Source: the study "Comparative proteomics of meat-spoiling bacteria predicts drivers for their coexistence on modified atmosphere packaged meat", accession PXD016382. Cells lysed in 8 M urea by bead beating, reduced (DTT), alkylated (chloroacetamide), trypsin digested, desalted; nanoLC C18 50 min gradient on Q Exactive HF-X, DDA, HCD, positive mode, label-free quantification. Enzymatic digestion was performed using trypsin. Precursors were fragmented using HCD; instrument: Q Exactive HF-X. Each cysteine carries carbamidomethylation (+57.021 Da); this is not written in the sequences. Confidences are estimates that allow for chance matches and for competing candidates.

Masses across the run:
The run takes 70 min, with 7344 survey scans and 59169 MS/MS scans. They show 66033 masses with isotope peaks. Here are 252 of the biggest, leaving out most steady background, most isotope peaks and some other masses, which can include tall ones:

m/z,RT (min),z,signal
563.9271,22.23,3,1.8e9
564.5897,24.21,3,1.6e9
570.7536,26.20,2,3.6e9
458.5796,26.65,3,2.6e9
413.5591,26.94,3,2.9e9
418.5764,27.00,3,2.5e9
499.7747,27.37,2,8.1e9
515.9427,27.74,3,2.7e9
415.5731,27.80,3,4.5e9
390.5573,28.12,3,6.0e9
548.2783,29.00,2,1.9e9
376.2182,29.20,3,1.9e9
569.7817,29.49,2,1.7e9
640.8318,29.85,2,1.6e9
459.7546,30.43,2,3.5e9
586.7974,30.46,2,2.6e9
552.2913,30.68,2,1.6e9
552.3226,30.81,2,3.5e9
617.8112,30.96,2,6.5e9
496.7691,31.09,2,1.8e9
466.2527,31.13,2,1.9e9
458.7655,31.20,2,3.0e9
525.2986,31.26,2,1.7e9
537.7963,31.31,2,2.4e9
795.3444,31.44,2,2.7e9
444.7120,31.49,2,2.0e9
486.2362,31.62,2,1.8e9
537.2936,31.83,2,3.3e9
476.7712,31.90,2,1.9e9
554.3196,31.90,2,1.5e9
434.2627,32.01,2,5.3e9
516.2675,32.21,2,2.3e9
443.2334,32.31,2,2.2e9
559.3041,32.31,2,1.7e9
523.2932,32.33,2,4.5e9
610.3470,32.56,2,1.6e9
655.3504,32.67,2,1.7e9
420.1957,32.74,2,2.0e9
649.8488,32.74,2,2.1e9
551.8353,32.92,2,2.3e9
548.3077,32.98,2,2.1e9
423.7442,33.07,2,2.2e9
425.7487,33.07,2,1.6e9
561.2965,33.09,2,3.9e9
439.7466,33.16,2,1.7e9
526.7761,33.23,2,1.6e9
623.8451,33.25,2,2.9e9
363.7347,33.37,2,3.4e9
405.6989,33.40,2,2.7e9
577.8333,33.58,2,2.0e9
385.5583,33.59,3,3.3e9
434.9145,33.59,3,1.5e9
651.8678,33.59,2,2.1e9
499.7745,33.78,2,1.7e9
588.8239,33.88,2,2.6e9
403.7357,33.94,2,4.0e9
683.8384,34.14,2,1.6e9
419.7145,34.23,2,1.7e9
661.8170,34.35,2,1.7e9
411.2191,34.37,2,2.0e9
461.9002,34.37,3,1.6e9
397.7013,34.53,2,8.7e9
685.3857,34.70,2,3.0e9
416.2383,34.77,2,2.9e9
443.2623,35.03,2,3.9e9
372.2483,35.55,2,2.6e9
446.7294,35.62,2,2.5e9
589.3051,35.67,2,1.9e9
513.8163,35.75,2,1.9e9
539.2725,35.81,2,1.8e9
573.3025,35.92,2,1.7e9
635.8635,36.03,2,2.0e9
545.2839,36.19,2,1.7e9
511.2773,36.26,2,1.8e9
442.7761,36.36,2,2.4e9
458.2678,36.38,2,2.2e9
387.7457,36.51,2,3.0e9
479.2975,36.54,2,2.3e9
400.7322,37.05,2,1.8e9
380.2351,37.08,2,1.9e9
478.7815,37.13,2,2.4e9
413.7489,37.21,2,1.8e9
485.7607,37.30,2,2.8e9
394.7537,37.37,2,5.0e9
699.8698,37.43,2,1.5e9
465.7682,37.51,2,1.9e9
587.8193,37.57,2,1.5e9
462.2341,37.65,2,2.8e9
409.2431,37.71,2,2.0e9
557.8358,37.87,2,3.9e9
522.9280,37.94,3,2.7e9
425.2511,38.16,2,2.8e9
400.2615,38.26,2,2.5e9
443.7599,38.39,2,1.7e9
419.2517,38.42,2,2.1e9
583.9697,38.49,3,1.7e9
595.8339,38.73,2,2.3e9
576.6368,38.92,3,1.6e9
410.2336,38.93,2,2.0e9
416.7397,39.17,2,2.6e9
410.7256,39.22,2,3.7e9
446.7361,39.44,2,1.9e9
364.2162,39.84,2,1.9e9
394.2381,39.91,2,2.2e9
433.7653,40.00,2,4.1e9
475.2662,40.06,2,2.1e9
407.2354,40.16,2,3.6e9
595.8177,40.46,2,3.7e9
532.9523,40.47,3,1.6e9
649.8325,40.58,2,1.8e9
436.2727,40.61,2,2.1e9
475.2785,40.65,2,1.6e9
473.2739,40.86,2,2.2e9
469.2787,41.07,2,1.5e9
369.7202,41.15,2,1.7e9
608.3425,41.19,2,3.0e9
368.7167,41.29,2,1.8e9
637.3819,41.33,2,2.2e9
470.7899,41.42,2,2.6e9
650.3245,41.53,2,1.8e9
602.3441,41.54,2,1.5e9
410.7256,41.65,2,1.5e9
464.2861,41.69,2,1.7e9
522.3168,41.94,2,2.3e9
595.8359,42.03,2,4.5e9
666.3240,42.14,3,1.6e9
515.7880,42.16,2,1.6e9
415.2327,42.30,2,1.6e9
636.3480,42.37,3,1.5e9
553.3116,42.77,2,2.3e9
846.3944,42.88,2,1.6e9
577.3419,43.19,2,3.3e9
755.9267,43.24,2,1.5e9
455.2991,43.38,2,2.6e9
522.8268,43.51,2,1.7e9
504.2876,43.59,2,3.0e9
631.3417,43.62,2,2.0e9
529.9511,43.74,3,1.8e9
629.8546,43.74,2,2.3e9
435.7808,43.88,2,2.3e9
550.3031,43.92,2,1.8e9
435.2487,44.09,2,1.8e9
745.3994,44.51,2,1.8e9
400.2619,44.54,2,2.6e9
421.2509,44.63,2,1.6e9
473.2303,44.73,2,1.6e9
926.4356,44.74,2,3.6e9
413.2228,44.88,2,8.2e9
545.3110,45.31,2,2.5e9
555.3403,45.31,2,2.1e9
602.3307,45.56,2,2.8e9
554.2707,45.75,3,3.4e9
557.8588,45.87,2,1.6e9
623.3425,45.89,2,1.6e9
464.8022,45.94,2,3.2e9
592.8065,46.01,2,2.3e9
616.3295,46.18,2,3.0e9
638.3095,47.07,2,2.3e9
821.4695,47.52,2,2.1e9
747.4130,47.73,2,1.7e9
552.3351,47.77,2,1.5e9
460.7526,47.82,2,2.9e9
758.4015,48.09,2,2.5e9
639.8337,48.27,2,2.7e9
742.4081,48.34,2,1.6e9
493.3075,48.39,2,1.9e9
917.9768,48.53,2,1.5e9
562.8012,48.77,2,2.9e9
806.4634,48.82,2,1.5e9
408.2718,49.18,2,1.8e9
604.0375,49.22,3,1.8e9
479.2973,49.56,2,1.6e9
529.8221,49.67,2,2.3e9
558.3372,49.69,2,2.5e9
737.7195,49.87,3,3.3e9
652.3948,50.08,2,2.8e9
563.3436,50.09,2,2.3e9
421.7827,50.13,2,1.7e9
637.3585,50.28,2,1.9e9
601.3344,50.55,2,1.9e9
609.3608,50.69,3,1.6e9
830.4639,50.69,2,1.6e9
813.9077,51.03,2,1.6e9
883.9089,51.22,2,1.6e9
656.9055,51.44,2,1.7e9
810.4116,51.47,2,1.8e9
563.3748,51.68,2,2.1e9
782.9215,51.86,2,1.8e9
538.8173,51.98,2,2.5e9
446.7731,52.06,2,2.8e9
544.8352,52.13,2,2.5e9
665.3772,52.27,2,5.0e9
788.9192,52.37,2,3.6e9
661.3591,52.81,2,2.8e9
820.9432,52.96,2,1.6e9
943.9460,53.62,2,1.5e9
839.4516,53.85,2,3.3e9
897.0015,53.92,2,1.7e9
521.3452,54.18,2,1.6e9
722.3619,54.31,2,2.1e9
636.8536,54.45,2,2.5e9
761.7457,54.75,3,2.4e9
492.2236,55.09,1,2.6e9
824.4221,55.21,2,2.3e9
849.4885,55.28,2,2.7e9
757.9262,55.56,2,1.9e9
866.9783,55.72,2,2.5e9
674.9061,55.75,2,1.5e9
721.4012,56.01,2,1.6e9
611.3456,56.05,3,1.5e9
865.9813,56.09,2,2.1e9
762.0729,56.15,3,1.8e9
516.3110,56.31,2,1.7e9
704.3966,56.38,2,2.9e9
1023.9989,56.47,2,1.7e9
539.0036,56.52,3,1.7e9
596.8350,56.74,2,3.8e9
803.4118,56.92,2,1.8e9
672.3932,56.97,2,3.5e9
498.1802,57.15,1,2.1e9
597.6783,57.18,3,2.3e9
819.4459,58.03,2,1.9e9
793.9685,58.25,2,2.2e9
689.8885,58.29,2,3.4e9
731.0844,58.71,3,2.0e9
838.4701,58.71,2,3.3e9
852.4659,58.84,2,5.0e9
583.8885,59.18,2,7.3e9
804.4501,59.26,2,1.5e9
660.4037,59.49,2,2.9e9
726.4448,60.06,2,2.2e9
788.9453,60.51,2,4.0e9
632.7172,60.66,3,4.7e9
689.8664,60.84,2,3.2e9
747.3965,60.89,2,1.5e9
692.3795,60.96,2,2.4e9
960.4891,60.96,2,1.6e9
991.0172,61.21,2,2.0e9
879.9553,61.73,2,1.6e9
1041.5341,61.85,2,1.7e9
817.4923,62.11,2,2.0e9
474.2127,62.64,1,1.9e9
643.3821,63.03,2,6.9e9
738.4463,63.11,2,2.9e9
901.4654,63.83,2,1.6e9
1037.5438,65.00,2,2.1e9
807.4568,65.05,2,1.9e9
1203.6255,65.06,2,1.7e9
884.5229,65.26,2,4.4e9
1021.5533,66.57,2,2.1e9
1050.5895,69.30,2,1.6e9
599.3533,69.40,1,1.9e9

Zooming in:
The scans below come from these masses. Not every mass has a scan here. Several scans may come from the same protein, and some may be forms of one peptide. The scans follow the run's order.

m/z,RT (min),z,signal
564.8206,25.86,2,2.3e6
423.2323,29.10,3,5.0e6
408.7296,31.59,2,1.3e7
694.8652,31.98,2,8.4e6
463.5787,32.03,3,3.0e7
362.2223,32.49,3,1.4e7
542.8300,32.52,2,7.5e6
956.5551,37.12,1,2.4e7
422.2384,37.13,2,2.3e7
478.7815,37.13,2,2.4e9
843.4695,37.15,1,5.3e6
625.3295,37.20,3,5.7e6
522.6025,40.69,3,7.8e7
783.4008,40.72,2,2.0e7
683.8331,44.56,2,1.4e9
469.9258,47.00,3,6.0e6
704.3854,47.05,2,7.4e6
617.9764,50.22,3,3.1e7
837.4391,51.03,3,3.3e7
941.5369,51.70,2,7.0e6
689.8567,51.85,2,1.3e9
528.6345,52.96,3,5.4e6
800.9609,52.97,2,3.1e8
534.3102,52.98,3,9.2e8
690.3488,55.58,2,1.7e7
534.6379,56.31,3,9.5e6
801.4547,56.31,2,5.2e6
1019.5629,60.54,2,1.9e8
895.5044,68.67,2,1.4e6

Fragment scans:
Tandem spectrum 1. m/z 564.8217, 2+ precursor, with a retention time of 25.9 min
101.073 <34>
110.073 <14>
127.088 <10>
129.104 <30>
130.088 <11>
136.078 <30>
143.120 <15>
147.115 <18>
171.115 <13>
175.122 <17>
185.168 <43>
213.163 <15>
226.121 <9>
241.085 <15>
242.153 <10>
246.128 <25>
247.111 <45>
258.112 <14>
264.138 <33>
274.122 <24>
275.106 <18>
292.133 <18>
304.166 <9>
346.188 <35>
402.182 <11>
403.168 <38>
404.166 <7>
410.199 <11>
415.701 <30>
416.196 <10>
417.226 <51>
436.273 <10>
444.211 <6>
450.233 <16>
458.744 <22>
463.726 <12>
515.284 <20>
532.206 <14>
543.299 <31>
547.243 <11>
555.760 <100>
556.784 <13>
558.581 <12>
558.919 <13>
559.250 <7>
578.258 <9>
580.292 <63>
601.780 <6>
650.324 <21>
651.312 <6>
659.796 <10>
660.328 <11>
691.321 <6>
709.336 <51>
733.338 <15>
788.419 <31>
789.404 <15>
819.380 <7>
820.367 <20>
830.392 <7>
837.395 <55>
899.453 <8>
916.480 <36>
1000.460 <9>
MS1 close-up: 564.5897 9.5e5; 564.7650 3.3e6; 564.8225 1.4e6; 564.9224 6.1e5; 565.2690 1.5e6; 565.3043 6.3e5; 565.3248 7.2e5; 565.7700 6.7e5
Fragment matches:
y1: 147.115
y7: 788.419
y8: 916.480
y8^2+: 458.744
y9^2+: 515.284
b2: 213.163
y1-H2O: 129.104
y1-NH3: 130.088
y8-NH3: 899.453
y8-NH3^2+: 450.233
a2: 185.168
imm Q: 101.073
Assignment: VLQGERPMAK (likely, 70%); else something unlisted (unlikely, 30%)
From: Chaperone protein DnaK (dnaK, A0A1D2KP24), if the peptide is right

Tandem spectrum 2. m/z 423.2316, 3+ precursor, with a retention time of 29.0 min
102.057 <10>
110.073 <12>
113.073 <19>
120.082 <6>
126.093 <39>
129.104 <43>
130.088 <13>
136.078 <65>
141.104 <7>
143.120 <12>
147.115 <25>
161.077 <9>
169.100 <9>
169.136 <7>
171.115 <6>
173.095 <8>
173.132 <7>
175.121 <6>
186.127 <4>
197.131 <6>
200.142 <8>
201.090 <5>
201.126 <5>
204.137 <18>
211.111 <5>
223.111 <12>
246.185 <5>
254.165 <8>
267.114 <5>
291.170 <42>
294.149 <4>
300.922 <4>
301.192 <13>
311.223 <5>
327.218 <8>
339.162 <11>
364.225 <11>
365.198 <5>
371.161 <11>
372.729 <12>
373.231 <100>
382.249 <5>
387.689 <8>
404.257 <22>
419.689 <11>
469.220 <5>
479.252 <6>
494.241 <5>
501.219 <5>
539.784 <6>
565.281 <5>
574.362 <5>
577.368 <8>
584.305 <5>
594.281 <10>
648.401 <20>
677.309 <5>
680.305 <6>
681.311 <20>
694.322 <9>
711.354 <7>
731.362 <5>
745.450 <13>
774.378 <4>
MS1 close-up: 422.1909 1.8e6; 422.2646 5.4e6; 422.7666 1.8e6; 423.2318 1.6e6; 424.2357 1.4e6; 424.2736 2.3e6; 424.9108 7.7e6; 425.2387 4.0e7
Fragment matches: none made
Assignment: no reliable match

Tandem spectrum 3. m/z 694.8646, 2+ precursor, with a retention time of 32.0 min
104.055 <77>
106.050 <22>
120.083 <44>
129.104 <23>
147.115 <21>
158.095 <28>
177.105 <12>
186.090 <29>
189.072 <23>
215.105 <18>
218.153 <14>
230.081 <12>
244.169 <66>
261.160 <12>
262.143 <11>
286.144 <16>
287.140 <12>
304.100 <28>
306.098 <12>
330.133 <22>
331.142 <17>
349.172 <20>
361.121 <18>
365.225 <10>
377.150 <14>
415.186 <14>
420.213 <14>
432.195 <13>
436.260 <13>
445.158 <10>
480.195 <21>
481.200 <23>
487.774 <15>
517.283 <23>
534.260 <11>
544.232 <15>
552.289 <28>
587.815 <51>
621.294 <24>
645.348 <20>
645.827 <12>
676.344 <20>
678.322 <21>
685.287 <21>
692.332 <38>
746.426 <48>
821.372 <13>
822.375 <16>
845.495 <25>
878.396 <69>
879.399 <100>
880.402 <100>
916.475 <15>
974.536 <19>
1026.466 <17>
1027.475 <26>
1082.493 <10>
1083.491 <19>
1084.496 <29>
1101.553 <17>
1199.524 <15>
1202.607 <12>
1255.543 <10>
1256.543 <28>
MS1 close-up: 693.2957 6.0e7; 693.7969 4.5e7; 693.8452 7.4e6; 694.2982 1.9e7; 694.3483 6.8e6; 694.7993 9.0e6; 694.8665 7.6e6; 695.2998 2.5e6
Fragment matches:
y5: 517.283
y7: 746.426
y8: 845.495
y9: 974.536
y9^2+: 487.774
y11^2+: 587.815
b2: 215.105
b3: 286.144
b4: 415.186
b5: 544.232
y1-NH3: 158.095
Assignment: VDAEEVTKAEAAR (confident, 99%)
From: Chaperone protein DnaK (dnaK, A0A1D2KP24)
Probable co-eluting peptide: MGDGFGEASNASDK/2 at m/z 693.30, with y1 147.115, b2 189.072, y2 262.143, b3 304.100, b4 361.121, y4 420.213, y5 534.260, y6 621.294, y7 692.332, y8 821.372, y9 878.396, y11 1082.493

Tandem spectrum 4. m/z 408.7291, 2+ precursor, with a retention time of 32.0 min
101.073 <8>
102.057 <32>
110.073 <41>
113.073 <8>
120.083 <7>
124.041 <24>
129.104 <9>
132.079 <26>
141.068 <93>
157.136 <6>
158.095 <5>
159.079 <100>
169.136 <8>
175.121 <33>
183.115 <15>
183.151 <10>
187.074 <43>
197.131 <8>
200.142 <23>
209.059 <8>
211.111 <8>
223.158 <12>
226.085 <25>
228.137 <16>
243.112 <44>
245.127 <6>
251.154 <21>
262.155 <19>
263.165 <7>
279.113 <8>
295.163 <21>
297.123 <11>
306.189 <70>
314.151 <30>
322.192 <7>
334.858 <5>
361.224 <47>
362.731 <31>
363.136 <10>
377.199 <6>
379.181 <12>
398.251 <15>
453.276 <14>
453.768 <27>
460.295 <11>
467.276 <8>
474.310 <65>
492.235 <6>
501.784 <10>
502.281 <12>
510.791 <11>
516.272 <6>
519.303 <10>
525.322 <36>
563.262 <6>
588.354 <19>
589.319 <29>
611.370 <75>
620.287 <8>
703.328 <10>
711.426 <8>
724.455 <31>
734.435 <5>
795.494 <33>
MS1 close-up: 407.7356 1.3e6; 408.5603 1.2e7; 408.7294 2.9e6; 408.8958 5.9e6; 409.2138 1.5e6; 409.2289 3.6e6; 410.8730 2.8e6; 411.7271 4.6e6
Fragment matches: none made
Assignment: no confident match

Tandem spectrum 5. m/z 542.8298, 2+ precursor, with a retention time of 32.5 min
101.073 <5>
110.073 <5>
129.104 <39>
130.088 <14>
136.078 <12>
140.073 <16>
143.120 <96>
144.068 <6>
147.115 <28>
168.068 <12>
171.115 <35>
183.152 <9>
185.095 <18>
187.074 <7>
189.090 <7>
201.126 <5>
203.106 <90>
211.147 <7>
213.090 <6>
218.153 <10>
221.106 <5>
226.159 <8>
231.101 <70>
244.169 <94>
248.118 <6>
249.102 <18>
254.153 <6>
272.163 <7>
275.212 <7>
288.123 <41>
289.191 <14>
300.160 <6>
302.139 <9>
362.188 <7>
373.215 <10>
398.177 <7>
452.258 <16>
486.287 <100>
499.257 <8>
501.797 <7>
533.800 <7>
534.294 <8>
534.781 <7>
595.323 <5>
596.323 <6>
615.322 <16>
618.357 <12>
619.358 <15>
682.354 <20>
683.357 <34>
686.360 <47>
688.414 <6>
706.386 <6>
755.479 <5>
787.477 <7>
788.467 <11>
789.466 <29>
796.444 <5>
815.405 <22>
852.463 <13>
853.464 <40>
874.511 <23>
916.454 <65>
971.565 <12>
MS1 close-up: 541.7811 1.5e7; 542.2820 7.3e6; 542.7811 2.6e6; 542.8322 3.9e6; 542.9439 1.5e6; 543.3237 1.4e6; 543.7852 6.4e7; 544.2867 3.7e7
Fragment matches:
y1: 147.115
y2: 275.212
y6: 688.414
y7: 787.477
y8: 874.511
y9: 971.565
y9^2+: 486.287
b2: 211.147
y1-H2O: 129.104
y1-NH3: 130.088
y5-NH3^2+: 272.163
a2: 183.152
imm Q: 101.073
Assignment: IPSVQDAVKK (confident, 99%)
From: Chaperone protein DnaK (dnaK, A0A1D2KP24)
Probable co-eluting peptide: AVTEAYYAAK/2 at m/z 543.78, with b2 171.115, y2 218.153, y3 289.191, y4 452.258, y5 615.322, y6 686.360, y7 815.405, y8 916.454

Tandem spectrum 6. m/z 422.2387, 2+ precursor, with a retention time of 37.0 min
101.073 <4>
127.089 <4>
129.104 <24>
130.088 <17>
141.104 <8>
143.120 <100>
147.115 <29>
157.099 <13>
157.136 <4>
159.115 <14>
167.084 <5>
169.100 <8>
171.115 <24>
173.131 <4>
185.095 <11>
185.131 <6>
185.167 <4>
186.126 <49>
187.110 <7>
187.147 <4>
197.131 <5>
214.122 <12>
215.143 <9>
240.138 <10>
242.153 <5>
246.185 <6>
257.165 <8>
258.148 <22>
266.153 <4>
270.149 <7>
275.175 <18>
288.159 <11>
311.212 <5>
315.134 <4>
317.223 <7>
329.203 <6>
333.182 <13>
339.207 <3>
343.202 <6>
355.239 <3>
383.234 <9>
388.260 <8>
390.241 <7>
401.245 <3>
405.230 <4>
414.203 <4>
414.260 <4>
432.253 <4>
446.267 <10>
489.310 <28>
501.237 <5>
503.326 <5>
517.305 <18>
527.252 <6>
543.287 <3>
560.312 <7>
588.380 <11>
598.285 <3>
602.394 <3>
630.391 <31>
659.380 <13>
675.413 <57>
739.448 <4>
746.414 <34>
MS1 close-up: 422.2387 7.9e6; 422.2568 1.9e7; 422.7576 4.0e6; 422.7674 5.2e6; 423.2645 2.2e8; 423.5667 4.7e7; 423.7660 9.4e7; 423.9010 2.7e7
Fragment matches:
y1: 147.115
y2: 246.185
y3: 317.223
y4: 432.253
y5: 560.312
y6: 659.380
y7: 746.414
b2: 185.095
b5: 527.252
y1-H2O: 129.104
y1-NH3: 130.088
y5-NH3: 543.287
b2-H2O: 167.084
b3-H2O: 266.153
a2: 157.099
internal QDA: 315.134
internal VQDA: 414.203
imm Q: 101.073
Assignment: PSVQDAVK (confident, 99%)
From: Chaperone protein DnaK (dnaK, A0A1D2KP24)

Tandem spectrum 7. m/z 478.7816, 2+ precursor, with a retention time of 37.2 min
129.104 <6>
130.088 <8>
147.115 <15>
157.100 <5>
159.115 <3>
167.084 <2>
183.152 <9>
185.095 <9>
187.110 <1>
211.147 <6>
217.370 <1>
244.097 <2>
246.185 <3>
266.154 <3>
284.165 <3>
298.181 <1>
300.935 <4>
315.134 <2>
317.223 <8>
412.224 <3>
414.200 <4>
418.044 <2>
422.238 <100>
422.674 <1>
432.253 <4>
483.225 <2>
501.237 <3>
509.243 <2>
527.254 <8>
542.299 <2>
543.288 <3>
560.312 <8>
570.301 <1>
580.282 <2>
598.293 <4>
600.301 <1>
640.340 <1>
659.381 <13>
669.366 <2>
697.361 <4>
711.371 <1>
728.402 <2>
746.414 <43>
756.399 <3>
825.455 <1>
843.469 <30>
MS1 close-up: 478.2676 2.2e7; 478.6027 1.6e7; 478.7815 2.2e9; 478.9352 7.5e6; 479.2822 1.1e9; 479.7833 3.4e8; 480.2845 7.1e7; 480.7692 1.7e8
Against scan 6, this peptide measures about 113.09 Da heavier. The two peak together, so the shorter may have broken off the longer in the ion source. The peaks in common include that scan's y1, y2, y3, y4, y5, y6 and y7. Shifted by that mass: scan 6's b2 to 298.181 (b3 here), b5 to 640.340 (b6 here).
Fragment matches:
y1: 147.115
y2: 246.185
y3: 317.223
y4: 432.253
y5: 560.312
y6: 659.381
y7: 746.414
y8: 843.469
y8^2+: 422.238
b2: 211.147
b3: 298.181
b6: 640.340
b7: 711.371
y1-H2O: 129.104
y1-NH3: 130.088
y5-H2O: 542.299
y5-NH3: 543.288
y7-H2O: 728.402
y8-H2O: 825.455
a2: 183.152
internal PS-CO: 157.100
internal SV-CO: 159.115
internal PS-H2O: 167.084
internal PS: 185.095
internal SV: 187.110
internal QD: 244.097
internal PSV-H2O: 266.154
internal PSV: 284.165
internal QDA: 315.134
internal PSVQ: 412.224
internal PSVQD: 527.254
internal PSVQDA: 598.293
Assignment: IPSVQDAVK (confident, 99%)
From: Chaperone protein DnaK (dnaK, A0A1D2KP24)

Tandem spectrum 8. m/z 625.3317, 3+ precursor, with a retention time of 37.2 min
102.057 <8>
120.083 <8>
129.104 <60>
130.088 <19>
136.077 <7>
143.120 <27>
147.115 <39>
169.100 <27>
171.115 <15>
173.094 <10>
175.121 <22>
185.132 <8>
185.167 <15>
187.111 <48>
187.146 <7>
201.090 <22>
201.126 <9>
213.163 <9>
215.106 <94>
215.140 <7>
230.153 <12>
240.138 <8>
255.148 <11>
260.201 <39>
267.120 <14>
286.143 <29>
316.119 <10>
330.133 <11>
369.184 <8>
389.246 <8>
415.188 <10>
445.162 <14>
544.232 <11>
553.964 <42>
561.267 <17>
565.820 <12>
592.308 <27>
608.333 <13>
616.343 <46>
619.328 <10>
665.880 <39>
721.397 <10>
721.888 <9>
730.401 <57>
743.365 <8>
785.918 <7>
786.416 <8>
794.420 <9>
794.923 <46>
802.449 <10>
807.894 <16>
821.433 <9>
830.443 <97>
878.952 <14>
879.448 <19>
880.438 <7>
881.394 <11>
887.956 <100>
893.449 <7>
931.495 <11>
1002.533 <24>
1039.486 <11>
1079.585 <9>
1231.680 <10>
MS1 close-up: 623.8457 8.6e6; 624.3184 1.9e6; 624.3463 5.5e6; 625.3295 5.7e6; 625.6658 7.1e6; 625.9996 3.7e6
Against scan 3, the neutral mass is about 485.26 Da heavier. The peaks in common include that scan's b2, b3, b4 and b5. Moved by the same mass, divided by the ion's charge: scan 3's y5 to 1002.533 (y9 here), y7 to 1231.680 (y11 here), y9^2+ to 730.401 (y13^2+ here), y11^2+ to 830.443 (y15^2+ here).
Fragment matches:
y1: 147.115
y2: 260.201
y3: 389.246
y7: 802.449
y8: 931.495
y9: 1002.533
y10^2+: 565.820
y11: 1231.680
y11^2+: 616.343
y12^2+: 665.880
y13^2+: 730.401
y14^2+: 794.923
y15^2+: 830.443
y15^3+: 553.964
y16^2+: 887.956
y16^3+: 592.308
b2: 215.106
b3: 286.143
b4: 415.188
b5: 544.232
b15^2+: 807.894
y1-H2O: 129.104
y1-NH3: 130.088
y13-H2O^2+: 721.397
y13-NH3^2+: 721.888
y14-H2O^2+: 785.918
y14-NH3^2+: 786.416
y15-H2O^2+: 821.433
y16-H2O^2+: 878.952
y16-NH3^2+: 879.448
a2: 187.111
precursor-H2O^3+: 619.328
internal AE-CO: 173.094
internal AE: 201.090
internal VT: 201.126
internal TK: 230.153
internal DAE: 316.119
internal AEE: 330.133
internal DAEE: 445.162
imm E: 102.057
Assignment: VDAEEVTKAEAARDELK (confident, 99%)
From: Chaperone protein DnaK (dnaK, A0A1D2KP24)

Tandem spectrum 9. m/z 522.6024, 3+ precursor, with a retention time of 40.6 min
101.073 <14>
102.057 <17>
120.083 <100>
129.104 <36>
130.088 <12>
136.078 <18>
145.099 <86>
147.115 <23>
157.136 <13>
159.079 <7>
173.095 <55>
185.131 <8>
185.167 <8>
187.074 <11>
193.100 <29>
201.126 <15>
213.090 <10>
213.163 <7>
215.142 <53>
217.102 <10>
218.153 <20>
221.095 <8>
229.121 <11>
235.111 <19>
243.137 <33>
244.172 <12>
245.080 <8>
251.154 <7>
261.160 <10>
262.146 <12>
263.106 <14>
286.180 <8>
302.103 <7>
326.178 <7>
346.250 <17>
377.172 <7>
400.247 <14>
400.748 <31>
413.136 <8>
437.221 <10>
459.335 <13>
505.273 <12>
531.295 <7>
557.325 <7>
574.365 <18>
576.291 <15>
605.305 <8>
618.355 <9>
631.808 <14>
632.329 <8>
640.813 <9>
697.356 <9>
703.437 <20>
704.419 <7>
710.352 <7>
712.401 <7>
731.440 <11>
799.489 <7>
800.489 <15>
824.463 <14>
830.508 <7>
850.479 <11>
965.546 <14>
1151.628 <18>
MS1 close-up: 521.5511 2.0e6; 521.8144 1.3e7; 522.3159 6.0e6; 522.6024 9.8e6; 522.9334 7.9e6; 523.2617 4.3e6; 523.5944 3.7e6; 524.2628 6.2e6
Fragment matches:
y1: 147.115
y2: 218.153
y3: 346.250
y4: 459.335
y5: 574.365
y7: 850.479
y10^2+: 576.291
y11^2+: 640.813
y12^2+: 697.356
b2: 173.095
b3: 286.180
b13^2+: 710.352
y1-H2O: 129.104
y1-NH3: 130.088
y2-NH3: 201.126
y11-H2O^2+: 631.808
a2: 145.099
internal AL-CO: 157.136
internal EG-CO: 159.079
internal AL: 185.131
internal EG: 187.074
internal LE-CO: 215.142
internal DI: 229.121
internal LE: 243.137
internal ED: 245.080
internal GED: 302.103
imm E: 102.057
imm F: 120.083
Assignment: TALEGEDFEDIKAK (confident, 99%)
From: Chaperone protein DnaK (dnaK, A0A1D2KP24)
Probable co-eluting peptide: FDENACVIIKDDK/3 at m/z 522.93, with b2 263.106, y3 377.172, y5 618.355, y6 731.440, y7 830.508

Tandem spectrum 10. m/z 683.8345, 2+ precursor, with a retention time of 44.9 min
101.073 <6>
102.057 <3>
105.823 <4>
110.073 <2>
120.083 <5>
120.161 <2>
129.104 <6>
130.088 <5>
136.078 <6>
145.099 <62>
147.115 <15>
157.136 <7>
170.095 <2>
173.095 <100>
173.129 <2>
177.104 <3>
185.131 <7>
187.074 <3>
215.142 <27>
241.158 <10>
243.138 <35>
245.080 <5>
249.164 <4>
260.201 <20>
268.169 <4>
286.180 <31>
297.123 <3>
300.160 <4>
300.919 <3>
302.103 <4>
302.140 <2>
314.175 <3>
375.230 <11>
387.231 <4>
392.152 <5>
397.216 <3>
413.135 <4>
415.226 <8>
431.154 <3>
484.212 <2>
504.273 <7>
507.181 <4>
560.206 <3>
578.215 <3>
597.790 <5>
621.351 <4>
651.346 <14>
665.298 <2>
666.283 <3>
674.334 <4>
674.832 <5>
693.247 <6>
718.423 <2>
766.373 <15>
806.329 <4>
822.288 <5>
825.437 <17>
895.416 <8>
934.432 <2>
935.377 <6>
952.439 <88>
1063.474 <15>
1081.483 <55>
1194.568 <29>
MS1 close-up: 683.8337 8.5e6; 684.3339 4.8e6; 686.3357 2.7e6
Relative to scan 9, the neutral mass is about 199.13 Da lighter. Recurring here: scan 9's b2, b3 and y1. Shifted by that mass, divided by the ion's charge: that scan's y4 to 260.201 (y2 here), y5 to 375.230 (y3 here), y7 to 651.346 (y5 here), y12^2+ to 597.790 (y10^2+ here).
Fragment matches:
y1: 147.115
y2: 260.201
y3: 375.230
y4: 504.273
y5: 651.346
y6: 766.373
y7: 895.416
y8: 952.439
y9: 1081.483
y10: 1194.568
y10^2+: 597.790
b2: 173.095
b3: 286.180
b4: 415.226
y1-H2O: 129.104
y1-NH3: 130.088
y8-H2O: 934.432
y9-H2O: 1063.474
b3-H2O: 268.169
b4-H2O: 397.216
a2: 145.099
a4: 387.231
precursor-H2O^2+: 674.832
internal AL-CO: 157.136
internal AL: 185.131
internal EG: 187.074
internal LE-CO: 215.142
internal LE: 243.138
internal ED: 245.080
internal LEG: 300.160
internal GED: 302.103
internal ALE: 314.175
internal EDF: 392.152
internal DFED: 507.181
imm E: 102.057
imm F: 120.083
Assignment: TALEGEDFEDIK (confident, 99%)
From: Chaperone protein DnaK (dnaK, A0A1D2KP24)

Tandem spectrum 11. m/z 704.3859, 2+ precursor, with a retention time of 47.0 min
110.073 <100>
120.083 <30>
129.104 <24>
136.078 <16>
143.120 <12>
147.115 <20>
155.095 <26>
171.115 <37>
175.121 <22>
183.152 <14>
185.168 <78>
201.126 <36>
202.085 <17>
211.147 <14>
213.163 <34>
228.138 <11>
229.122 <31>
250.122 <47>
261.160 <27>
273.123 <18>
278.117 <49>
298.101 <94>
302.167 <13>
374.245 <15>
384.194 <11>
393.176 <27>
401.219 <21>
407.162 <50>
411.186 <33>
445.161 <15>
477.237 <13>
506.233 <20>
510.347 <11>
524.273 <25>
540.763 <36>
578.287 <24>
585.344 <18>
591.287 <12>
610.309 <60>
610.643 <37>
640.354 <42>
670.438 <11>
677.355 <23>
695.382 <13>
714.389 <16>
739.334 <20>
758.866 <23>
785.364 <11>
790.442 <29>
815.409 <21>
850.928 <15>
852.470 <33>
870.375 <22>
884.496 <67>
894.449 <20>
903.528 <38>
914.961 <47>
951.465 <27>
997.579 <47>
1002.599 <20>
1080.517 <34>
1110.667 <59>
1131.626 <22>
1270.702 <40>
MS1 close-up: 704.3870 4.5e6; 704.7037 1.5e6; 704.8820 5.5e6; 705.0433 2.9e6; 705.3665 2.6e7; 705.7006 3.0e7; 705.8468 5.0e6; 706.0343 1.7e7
Fragment matches:
y1: 175.121
y3: 401.219
y5: 585.344
y6: 714.389
y8: 884.496
y9: 997.579
y10: 1110.667
y11: 1270.702
b2: 298.101
b3: 411.186
b4: 524.273
y3-NH3: 384.194
b3-H2O: 393.176
precursor-H2O^2+: 695.382
imm H: 110.073
Assignment: HCLIGLEALPER (confident, 99%)
From: Fumarate hydratase class II (fumC, A0A2X0QJE4)

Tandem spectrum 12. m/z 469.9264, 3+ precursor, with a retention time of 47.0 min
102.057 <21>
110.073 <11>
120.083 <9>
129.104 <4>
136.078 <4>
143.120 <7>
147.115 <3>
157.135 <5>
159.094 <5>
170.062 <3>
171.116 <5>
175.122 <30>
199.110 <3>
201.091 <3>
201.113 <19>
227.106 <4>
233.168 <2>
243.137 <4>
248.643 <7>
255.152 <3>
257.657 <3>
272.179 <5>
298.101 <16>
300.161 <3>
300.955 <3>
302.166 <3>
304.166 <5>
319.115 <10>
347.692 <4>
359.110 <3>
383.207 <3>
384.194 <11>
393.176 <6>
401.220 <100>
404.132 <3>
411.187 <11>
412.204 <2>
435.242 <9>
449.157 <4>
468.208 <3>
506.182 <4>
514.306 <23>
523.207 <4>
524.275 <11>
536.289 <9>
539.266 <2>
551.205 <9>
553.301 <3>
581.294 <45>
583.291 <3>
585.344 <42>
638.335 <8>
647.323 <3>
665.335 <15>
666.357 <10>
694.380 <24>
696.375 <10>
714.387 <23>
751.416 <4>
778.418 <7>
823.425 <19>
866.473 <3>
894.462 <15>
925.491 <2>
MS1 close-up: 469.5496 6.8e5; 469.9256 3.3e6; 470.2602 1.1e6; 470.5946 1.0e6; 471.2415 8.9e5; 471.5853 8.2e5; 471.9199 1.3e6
Same neutral mass as scan 11, at another charge and at about the same time. The peaks in common include that scan's b2, b3, b4, y1, y3, y5 and y6.
Fragment matches:
y1: 175.122
y2: 304.166
y3: 401.220
y3^2+: 201.113
y4: 514.306
y4^2+: 257.657
y5: 585.344
y6: 714.387
b2: 298.101
b3: 411.187
b4: 524.275
b5: 581.294
b6: 694.380
b6^2+: 347.692
b7: 823.425
b8: 894.462
y3-H2O: 383.207
y3-NH3: 384.194
y6-H2O: 696.375
b3-H2O: 393.176
a5: 553.301
a8: 866.473
internal IG-CO: 143.120
internal IG: 171.116
internal PE-CO: 199.110
internal EA: 201.091
internal PE: 227.106
internal LE: 243.137
internal GLE: 300.161
imm E: 102.057
imm H: 110.073
Assignment: HCLIGLEALPER (confident, 99%)
From: Fumarate hydratase class II (fumC, A0A2X0QJE4)

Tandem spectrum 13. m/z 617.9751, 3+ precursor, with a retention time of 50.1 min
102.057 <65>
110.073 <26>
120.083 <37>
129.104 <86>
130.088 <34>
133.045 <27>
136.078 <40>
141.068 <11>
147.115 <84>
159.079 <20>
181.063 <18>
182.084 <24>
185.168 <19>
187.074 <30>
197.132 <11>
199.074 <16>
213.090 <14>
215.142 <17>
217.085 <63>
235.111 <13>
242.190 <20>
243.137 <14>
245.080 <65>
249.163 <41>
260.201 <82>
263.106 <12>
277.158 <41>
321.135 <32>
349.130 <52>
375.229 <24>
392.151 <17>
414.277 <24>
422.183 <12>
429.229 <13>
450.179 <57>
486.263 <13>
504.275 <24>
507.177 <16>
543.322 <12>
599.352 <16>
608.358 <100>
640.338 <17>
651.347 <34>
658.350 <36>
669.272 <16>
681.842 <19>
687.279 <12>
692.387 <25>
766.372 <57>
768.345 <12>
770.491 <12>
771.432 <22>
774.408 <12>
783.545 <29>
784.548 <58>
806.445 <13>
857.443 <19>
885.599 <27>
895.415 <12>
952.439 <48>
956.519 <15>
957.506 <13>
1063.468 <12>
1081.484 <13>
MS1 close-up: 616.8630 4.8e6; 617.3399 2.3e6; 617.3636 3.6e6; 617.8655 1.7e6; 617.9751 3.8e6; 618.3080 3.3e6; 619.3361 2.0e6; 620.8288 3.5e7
Relative to scan 10, this peptide measures about 485.25 Da heavier. Shared peaks include scan 10's y2, y3, y4, y5, y6, y7, y8 and y9. Shifted by that mass: scan 10's b2 to 658.350 (b6 here), b3 to 771.432 (b7 here).
Fragment matches:
y1: 147.115
y2: 260.201
y3: 375.229
y4: 504.275
y5: 651.347
y6: 766.372
y7: 895.415
y8: 952.439
y9: 1081.484
b2: 245.080
b4: 486.263
b6: 658.350
b7: 771.432
b9: 957.506
y1-H2O: 129.104
y1-NH3: 130.088
y2-H2O: 242.190
y9-H2O: 1063.468
b6-H2O: 640.338
a2: 217.085
internal EDF: 392.151
internal LKTA: 414.277
internal DFED: 507.177
imm E: 102.057
imm F: 120.083
Assignment: DELKTALEGEDFEDIK (confident, 99%)
From: Chaperone protein DnaK (dnaK, A0A1D2KP24)

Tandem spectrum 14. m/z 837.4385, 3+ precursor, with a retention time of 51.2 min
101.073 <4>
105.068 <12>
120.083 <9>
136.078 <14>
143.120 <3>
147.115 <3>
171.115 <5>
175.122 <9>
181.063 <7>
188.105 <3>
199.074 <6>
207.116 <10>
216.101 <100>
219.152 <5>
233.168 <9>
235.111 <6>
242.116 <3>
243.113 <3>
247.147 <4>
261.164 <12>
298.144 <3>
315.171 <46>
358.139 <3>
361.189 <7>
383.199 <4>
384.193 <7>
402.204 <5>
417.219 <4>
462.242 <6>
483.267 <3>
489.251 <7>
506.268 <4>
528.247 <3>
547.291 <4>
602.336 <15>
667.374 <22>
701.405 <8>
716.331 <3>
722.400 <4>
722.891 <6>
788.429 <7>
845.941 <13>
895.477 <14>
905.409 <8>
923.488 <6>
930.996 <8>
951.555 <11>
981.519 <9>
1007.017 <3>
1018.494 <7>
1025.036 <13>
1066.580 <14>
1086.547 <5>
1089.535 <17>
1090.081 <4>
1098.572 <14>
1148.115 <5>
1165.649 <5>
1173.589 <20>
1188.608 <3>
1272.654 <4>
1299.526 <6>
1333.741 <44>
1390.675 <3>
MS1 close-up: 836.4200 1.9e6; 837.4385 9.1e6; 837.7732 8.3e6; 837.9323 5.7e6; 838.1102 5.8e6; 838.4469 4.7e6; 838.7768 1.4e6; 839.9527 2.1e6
Fragment matches:
y1: 175.122
y3: 361.189
y4: 489.251
y5: 602.336
y6: 701.405
y8: 951.555
y9: 1066.580
y10: 1165.649
y12: 1333.741
y12^2+: 667.374
y14^2+: 788.429
y15^2+: 845.941
y16^2+: 895.477
y17^2+: 930.996
y18^2+: 981.519
y19^2+: 1025.036
y20^2+: 1098.572
y21^2+: 1148.115
b2: 216.101
b3: 315.171
b4: 462.242
y13-H2O^2+: 722.400
y13-NH3^2+: 722.891
b2-NH3: 199.074
b3-NH3: 298.144
a2: 188.105
internal AV-CO: 143.120
internal AV: 171.115
internal FS-CO: 207.116
internal VF-CO: 219.152
internal FS: 235.111
internal NQ: 243.113
internal VF: 247.147
internal DNQ: 358.139
internal PAVD: 383.199
imm Q: 101.073
imm F: 120.083
Assignment: SQVFSTAVDNQPAVDIHVLQGER (confident, 99%)
From: Chaperone protein DnaK (dnaK, A0A1D2KP24)

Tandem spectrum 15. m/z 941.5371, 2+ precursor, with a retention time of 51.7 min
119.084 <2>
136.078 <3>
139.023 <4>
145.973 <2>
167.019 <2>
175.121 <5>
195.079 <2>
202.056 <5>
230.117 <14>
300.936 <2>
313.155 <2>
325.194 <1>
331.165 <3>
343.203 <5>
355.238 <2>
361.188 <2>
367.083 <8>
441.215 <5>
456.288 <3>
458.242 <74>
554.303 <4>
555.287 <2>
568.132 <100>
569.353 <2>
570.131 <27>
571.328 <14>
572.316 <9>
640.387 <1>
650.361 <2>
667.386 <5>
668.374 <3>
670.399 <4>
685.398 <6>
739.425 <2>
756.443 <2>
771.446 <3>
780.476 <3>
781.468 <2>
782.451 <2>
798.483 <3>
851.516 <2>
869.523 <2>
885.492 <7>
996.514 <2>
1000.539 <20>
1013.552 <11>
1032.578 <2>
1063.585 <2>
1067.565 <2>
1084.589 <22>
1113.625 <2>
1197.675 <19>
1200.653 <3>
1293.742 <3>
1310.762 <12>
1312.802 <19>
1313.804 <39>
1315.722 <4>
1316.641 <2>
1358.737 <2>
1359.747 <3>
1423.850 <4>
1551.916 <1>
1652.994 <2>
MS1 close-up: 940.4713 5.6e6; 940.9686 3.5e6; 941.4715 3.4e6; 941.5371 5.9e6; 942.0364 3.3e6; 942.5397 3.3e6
Fragment matches:
y1: 175.121
y3: 361.188
y4: 458.242
y5: 571.328
y6: 670.399
y7: 771.446
y8: 885.492
y9: 1013.552
y10: 1084.589
y11: 1197.675
y12: 1310.762
y13: 1423.850
y14: 1551.916
b2: 230.117
b3: 331.165
b5: 572.316
b6: 685.398
b7: 798.483
b8: 869.523
y10-NH3: 1067.565
b3-H2O: 313.155
b4-H2O: 441.215
b5-H2O: 554.303
b5-NH3: 555.287
b6-H2O: 667.386
b6-NH3: 668.374
b7-H2O: 780.476
b8-H2O: 851.516
b12-H2O: 1293.742
internal TQL-H2O: 325.194
internal TQL: 343.203
internal QLL: 355.238
internal TQLL: 456.288
Assignment: TQTQLLLAQNTVIPGER (confident, 99%)
From: N-acetyltransferase (ynaD, A0A1D2KWN8)
Probable co-eluting peptide: YGNTSSASIPVALCDAVR/2 at m/z 940.98, with y9 1000.539, y10 1113.625, y11 1200.653, y13 1358.737

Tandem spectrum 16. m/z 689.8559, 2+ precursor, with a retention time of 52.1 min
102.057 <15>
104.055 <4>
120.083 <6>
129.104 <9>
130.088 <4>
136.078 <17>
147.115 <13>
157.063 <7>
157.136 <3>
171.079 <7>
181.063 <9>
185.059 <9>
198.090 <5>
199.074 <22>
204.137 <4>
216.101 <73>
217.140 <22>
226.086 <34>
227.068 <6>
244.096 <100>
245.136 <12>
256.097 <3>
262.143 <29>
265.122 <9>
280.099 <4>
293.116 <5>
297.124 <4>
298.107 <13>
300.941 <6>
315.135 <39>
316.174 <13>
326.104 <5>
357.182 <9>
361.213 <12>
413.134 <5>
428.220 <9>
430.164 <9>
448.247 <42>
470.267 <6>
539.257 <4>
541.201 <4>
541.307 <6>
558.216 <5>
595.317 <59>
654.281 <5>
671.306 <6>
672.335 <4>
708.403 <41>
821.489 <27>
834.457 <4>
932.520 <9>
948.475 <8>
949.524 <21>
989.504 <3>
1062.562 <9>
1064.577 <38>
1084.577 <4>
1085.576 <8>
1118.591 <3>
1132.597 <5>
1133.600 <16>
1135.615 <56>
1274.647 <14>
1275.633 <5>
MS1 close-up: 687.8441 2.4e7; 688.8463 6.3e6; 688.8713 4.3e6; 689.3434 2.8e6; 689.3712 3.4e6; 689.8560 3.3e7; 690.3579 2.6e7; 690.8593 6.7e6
Fragment matches:
y1: 147.115
y2: 262.143
y3: 361.213
y4: 448.247
y5: 595.317
y6: 708.403
y7: 821.489
y9: 1064.577
y10: 1135.615
b2: 244.096
b3: 315.135
b4: 430.164
b6: 671.306
y1-H2O: 129.104
y1-NH3: 130.088
y8-NH3: 932.520
y10-NH3: 1118.591
b2-H2O: 226.086
b2-NH3: 227.068
b3-H2O: 297.124
b3-NH3: 298.107
b4-NH3: 413.134
b5-NH3: 541.201
b6-NH3: 654.281
a2: 216.101
internal DQL: 357.182
internal ADQL: 428.220
internal DQLI: 470.267
imm E: 102.057
imm F: 120.083
Assignment: NEADQLIFSVDK (confident, 99%)
From: Chaperone protein DnaK (dnaK, A0A1D2KP24)

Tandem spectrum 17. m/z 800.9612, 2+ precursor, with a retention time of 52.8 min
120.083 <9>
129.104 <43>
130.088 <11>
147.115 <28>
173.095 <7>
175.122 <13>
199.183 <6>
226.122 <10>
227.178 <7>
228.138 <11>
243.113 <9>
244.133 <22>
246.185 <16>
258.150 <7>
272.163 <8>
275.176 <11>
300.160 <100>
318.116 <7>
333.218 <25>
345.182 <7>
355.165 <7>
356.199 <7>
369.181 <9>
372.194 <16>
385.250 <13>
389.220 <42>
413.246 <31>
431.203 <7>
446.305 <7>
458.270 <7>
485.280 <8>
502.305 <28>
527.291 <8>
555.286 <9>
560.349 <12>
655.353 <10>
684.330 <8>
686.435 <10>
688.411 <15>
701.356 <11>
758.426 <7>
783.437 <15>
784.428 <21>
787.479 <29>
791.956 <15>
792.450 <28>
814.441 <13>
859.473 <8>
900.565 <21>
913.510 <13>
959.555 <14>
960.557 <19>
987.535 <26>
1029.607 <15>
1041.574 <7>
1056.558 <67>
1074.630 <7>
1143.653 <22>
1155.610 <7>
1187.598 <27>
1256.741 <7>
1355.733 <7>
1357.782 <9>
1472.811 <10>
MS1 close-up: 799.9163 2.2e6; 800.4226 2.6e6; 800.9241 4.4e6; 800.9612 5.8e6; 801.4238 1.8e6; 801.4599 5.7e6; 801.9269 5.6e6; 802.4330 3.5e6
Fragment matches:
y1: 147.115
y2: 246.185
y3: 333.218
y4: 446.305
y5: 560.349
y6: 688.411
y7: 787.479
y8: 900.565
y9: 1029.607
y10: 1143.653
y11: 1256.741
y12: 1357.782
y13: 1472.811
b2: 244.133
b3: 345.182
b4: 458.270
b6: 701.356
b7: 814.441
b8: 913.510
b9: 1041.574
b10: 1155.610
b12: 1355.733
y1-H2O: 129.104
y1-NH3: 130.088
b2-H2O: 226.122
b5-NH3: 555.286
b6-NH3: 684.330
precursor-H2O^2+: 791.956
precursor-NH3^2+: 792.450
internal QNL: 356.199
Assignment: KDTLNEIVQNLSVK (confident, 99%)
From: Chaperone protein DnaK (dnaK, A0A1D2KP24)

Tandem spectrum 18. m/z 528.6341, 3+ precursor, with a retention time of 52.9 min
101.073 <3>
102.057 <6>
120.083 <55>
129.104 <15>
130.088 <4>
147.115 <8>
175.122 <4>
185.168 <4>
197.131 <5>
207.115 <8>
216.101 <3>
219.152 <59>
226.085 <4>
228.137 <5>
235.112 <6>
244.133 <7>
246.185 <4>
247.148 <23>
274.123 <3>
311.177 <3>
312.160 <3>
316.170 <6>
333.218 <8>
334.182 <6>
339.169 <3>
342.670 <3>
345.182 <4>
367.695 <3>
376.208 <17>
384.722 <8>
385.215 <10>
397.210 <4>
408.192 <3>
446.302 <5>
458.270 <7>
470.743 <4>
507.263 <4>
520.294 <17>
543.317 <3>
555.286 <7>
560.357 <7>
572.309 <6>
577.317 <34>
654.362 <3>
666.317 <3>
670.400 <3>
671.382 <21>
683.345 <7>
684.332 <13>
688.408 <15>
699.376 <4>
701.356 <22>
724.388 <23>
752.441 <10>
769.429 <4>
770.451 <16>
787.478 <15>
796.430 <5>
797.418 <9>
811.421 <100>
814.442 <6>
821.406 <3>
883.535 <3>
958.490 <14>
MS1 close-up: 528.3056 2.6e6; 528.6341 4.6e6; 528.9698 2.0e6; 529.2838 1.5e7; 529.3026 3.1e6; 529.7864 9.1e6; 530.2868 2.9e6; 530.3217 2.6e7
Fragment matches:
y1: 147.115
y2: 246.185
y3: 333.218
y4: 446.302
y6: 671.382
y7: 770.451
y8: 883.535
b2: 244.133
b3: 345.182
b4: 458.270
b5: 572.309
b6: 701.356
b7: 814.442
y1-H2O: 129.104
y1-NH3: 130.088
y5-NH3: 543.317
y7-H2O: 752.441
b5-NH3: 555.286
b6-H2O: 683.345
b6-NH3: 684.332
b6-NH3^2+: 342.670
b7-H2O: 796.430
b7-NH3: 797.418
internal Q[Ammonia-loss]NL: 339.169
imm E: 102.057
Assignment: KDTLNEIVQ[Ammonia-loss]NLSVK (unlikely, 20%); else KDTLNEIVQN[Ammonia-loss]LSVK (unlikely, 5%); else something unlisted (likely, 75%)
The doubt is over which residue is modified.
From: Chaperone protein DnaK (dnaK, A0A1D2KP24), if the peptide is right

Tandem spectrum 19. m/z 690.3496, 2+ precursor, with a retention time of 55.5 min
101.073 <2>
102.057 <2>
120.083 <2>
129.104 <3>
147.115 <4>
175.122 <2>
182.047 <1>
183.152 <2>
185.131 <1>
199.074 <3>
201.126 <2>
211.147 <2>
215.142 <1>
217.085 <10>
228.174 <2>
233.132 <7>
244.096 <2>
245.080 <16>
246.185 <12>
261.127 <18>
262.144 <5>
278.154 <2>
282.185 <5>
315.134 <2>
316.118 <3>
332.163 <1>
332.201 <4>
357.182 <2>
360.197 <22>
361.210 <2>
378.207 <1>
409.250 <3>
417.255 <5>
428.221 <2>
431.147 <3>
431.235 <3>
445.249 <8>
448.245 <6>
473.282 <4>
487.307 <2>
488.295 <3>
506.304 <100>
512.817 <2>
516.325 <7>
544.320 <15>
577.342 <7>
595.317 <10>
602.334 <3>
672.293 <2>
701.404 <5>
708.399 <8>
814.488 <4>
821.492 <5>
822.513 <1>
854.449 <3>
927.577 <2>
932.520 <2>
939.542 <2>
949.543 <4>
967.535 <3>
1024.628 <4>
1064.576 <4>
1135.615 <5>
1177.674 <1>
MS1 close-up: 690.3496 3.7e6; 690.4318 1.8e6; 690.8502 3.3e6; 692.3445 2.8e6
Relative to scan 16, the neutral mass is about 0.99 Da heavier. The peaks in common include scan 16's y2, y3, y4, y5, y6, y7, y9 and y10. Moved by the same mass: that scan's b2 to 245.080, b3 to 316.118, b4 to 431.147, b6 to 672.293.
Fragment matches:
y1: 147.115
y2: 262.144
y3: 361.210
y4: 448.245
y5: 595.317
y6: 708.399
y7: 821.492
y8: 949.543
y9: 1064.576
y10: 1135.615
b2: 245.080
b3: 316.118
b4: 431.147
b6: 672.293
y1-H2O: 129.104
y8-NH3: 932.520
a2: 217.085
internal ADQ: 315.134
internal DQL: 357.182
internal ADQL: 428.221
imm Q: 101.073
imm E: 102.057
imm F: 120.083
Assignment: N[Deamidated]EADQLIFSVDK (confident, 98%)
From: Chaperone protein DnaK (dnaK, A0A1D2KP24)

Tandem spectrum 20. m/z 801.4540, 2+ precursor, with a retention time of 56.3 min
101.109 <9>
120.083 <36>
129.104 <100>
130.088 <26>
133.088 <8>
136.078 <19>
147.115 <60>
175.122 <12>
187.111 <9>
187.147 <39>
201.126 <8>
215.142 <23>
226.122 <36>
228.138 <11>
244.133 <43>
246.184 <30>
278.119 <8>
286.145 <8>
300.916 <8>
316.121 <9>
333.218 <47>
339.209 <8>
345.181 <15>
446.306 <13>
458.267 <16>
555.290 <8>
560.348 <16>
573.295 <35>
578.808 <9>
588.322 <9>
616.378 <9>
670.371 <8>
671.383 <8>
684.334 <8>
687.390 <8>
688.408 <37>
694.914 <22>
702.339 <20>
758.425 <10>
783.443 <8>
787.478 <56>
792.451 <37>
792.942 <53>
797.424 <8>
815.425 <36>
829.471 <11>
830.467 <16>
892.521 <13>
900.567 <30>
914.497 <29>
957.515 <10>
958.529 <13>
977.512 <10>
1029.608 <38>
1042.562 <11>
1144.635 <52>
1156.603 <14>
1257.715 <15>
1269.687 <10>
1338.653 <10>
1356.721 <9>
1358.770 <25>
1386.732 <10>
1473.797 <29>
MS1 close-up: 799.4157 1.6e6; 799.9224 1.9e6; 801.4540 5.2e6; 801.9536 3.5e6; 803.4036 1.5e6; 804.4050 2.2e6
Relative to scan 17, the neutral mass is about 0.99 Da heavier. Shared peaks include scan 17's y2, y3, y4, y5, y6, y7, y8 and y9. Moved by the same mass: scan 17's b6 to 702.339, b7 to 815.425, b8 to 914.497, b9 to 1042.562, b10 to 1156.603.
Fragment matches:
y1: 147.115
y2: 246.184
y3: 333.218
y4: 446.306
y5: 560.348
y6: 688.408
y7: 787.478
y8: 900.567
y9: 1029.608
y10: 1144.635
y11: 1257.715
y12: 1358.770
y13: 1473.797
b2: 244.133
b3: 345.181
b4: 458.267
b5: 573.295
b6: 702.339
b7: 815.425
b8: 914.497
b9: 1042.562
b10: 1156.603
b10^2+: 578.808
b11: 1269.687
b12: 1356.721
y1-H2O: 129.104
y1-NH3: 130.088
y6-NH3: 671.383
b2-H2O: 226.122
b5-H2O: 555.290
b6-H2O: 684.334
a1: 101.109
precursor-H2O^2+: 792.451
precursor-NH3^2+: 792.942
internal SV: 187.111
internal TL-CO: 187.147
internal LS: 201.126
internal TL: 215.142
internal VQ: 228.138
Assignment: KDTLN[Deamidated]EIVQNLSVK (confident, 99%)
From: Chaperone protein DnaK (dnaK, A0A1D2KP24)

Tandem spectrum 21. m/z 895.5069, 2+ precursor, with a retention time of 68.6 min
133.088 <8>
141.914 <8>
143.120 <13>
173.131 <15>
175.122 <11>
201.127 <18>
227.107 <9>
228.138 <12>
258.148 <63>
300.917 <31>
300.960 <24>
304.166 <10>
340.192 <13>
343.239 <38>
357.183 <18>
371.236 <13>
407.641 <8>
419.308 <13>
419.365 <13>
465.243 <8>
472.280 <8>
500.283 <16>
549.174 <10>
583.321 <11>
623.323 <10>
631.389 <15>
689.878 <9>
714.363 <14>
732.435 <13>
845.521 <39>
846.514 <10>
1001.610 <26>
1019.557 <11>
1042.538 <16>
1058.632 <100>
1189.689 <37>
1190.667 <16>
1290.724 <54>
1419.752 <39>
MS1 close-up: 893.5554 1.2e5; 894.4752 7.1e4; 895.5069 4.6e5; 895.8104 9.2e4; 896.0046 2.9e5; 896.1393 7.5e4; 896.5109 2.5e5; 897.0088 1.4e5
Fragment matches:
y1: 175.122
y2: 304.166
y5: 631.389
y6: 732.435
y7: 845.521
y9: 1001.610
y10: 1058.632
y11: 1189.689
y12: 1290.724
y13: 1419.752
b2: 201.127
b3: 258.148
b4: 371.236
b5: 500.283
b6-H2O: 583.321
b7-H2O: 714.363
a2: 173.131
a4: 343.239
a5: 472.280
Assignment: SLGIETMGGVLTTLIER (confident, 99%)
From: Chaperone protein DnaK (dnaK, A0A1D2KP24)

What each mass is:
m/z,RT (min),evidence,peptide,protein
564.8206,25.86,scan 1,VLQGERPMAK (uncertain),"dnaK, if the peptide is right"
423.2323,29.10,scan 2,unlabelled,-
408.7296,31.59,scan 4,unlabelled,-
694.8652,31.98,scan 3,VDAEEVTKAEAAR,dnaK
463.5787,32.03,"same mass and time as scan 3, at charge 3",VDAEEVTKAEAAR,dnaK
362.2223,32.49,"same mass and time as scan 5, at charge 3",IPSVQDAVKK,dnaK
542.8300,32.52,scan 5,IPSVQDAVKK,dnaK
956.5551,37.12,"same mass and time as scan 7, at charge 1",IPSVQDAVK,dnaK
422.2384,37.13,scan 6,PSVQDAVK,dnaK
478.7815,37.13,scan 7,IPSVQDAVK,dnaK
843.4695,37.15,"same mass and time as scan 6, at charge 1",PSVQDAVK,dnaK
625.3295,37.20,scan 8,VDAEEVTKAEAARDELK,dnaK
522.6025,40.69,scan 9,TALEGEDFEDIKAK,dnaK
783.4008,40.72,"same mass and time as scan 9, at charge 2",TALEGEDFEDIKAK,dnaK
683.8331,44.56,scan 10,TALEGEDFEDIK,dnaK
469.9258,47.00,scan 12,HCLIGLEALPER,fumC
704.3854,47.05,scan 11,HCLIGLEALPER,fumC
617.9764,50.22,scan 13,DELKTALEGEDFEDIK,dnaK
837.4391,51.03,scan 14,SQVFSTAVDNQPAVDIHVLQGER,dnaK
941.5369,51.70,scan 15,TQTQLLLAQNTVIPGER,ynaD
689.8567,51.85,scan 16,NEADQLIFSVDK,dnaK
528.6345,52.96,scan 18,KDTLNEIVQ[Ammonia-loss]NLSVK (only a guess),"dnaK, if the peptide is right"
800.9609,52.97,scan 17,KDTLNEIVQNLSVK,dnaK
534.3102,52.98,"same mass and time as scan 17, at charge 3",KDTLNEIVQNLSVK,dnaK
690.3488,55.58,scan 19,N[Deamidated]EADQLIFSVDK,dnaK
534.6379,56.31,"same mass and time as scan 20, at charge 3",KDTLN[Deamidated]EIVQNLSVK,dnaK
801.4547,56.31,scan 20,KDTLN[Deamidated]EIVQNLSVK,dnaK
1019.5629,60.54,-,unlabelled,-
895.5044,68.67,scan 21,SLGIETMGGVLTTLIER,dnaK

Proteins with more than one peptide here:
- Scans 3, 5, 6, 7, 8, 9, 10, 13, 14, 16, 17, 19, 20 and 21: 12 peptides of Chaperone protein DnaK (dnaK, A0A1D2KP24). These scans cover residues 316-325, 368-384, 393-415, 507-518 and 527-571 of its 612 residues. Scans 1 and 18 may belong here too.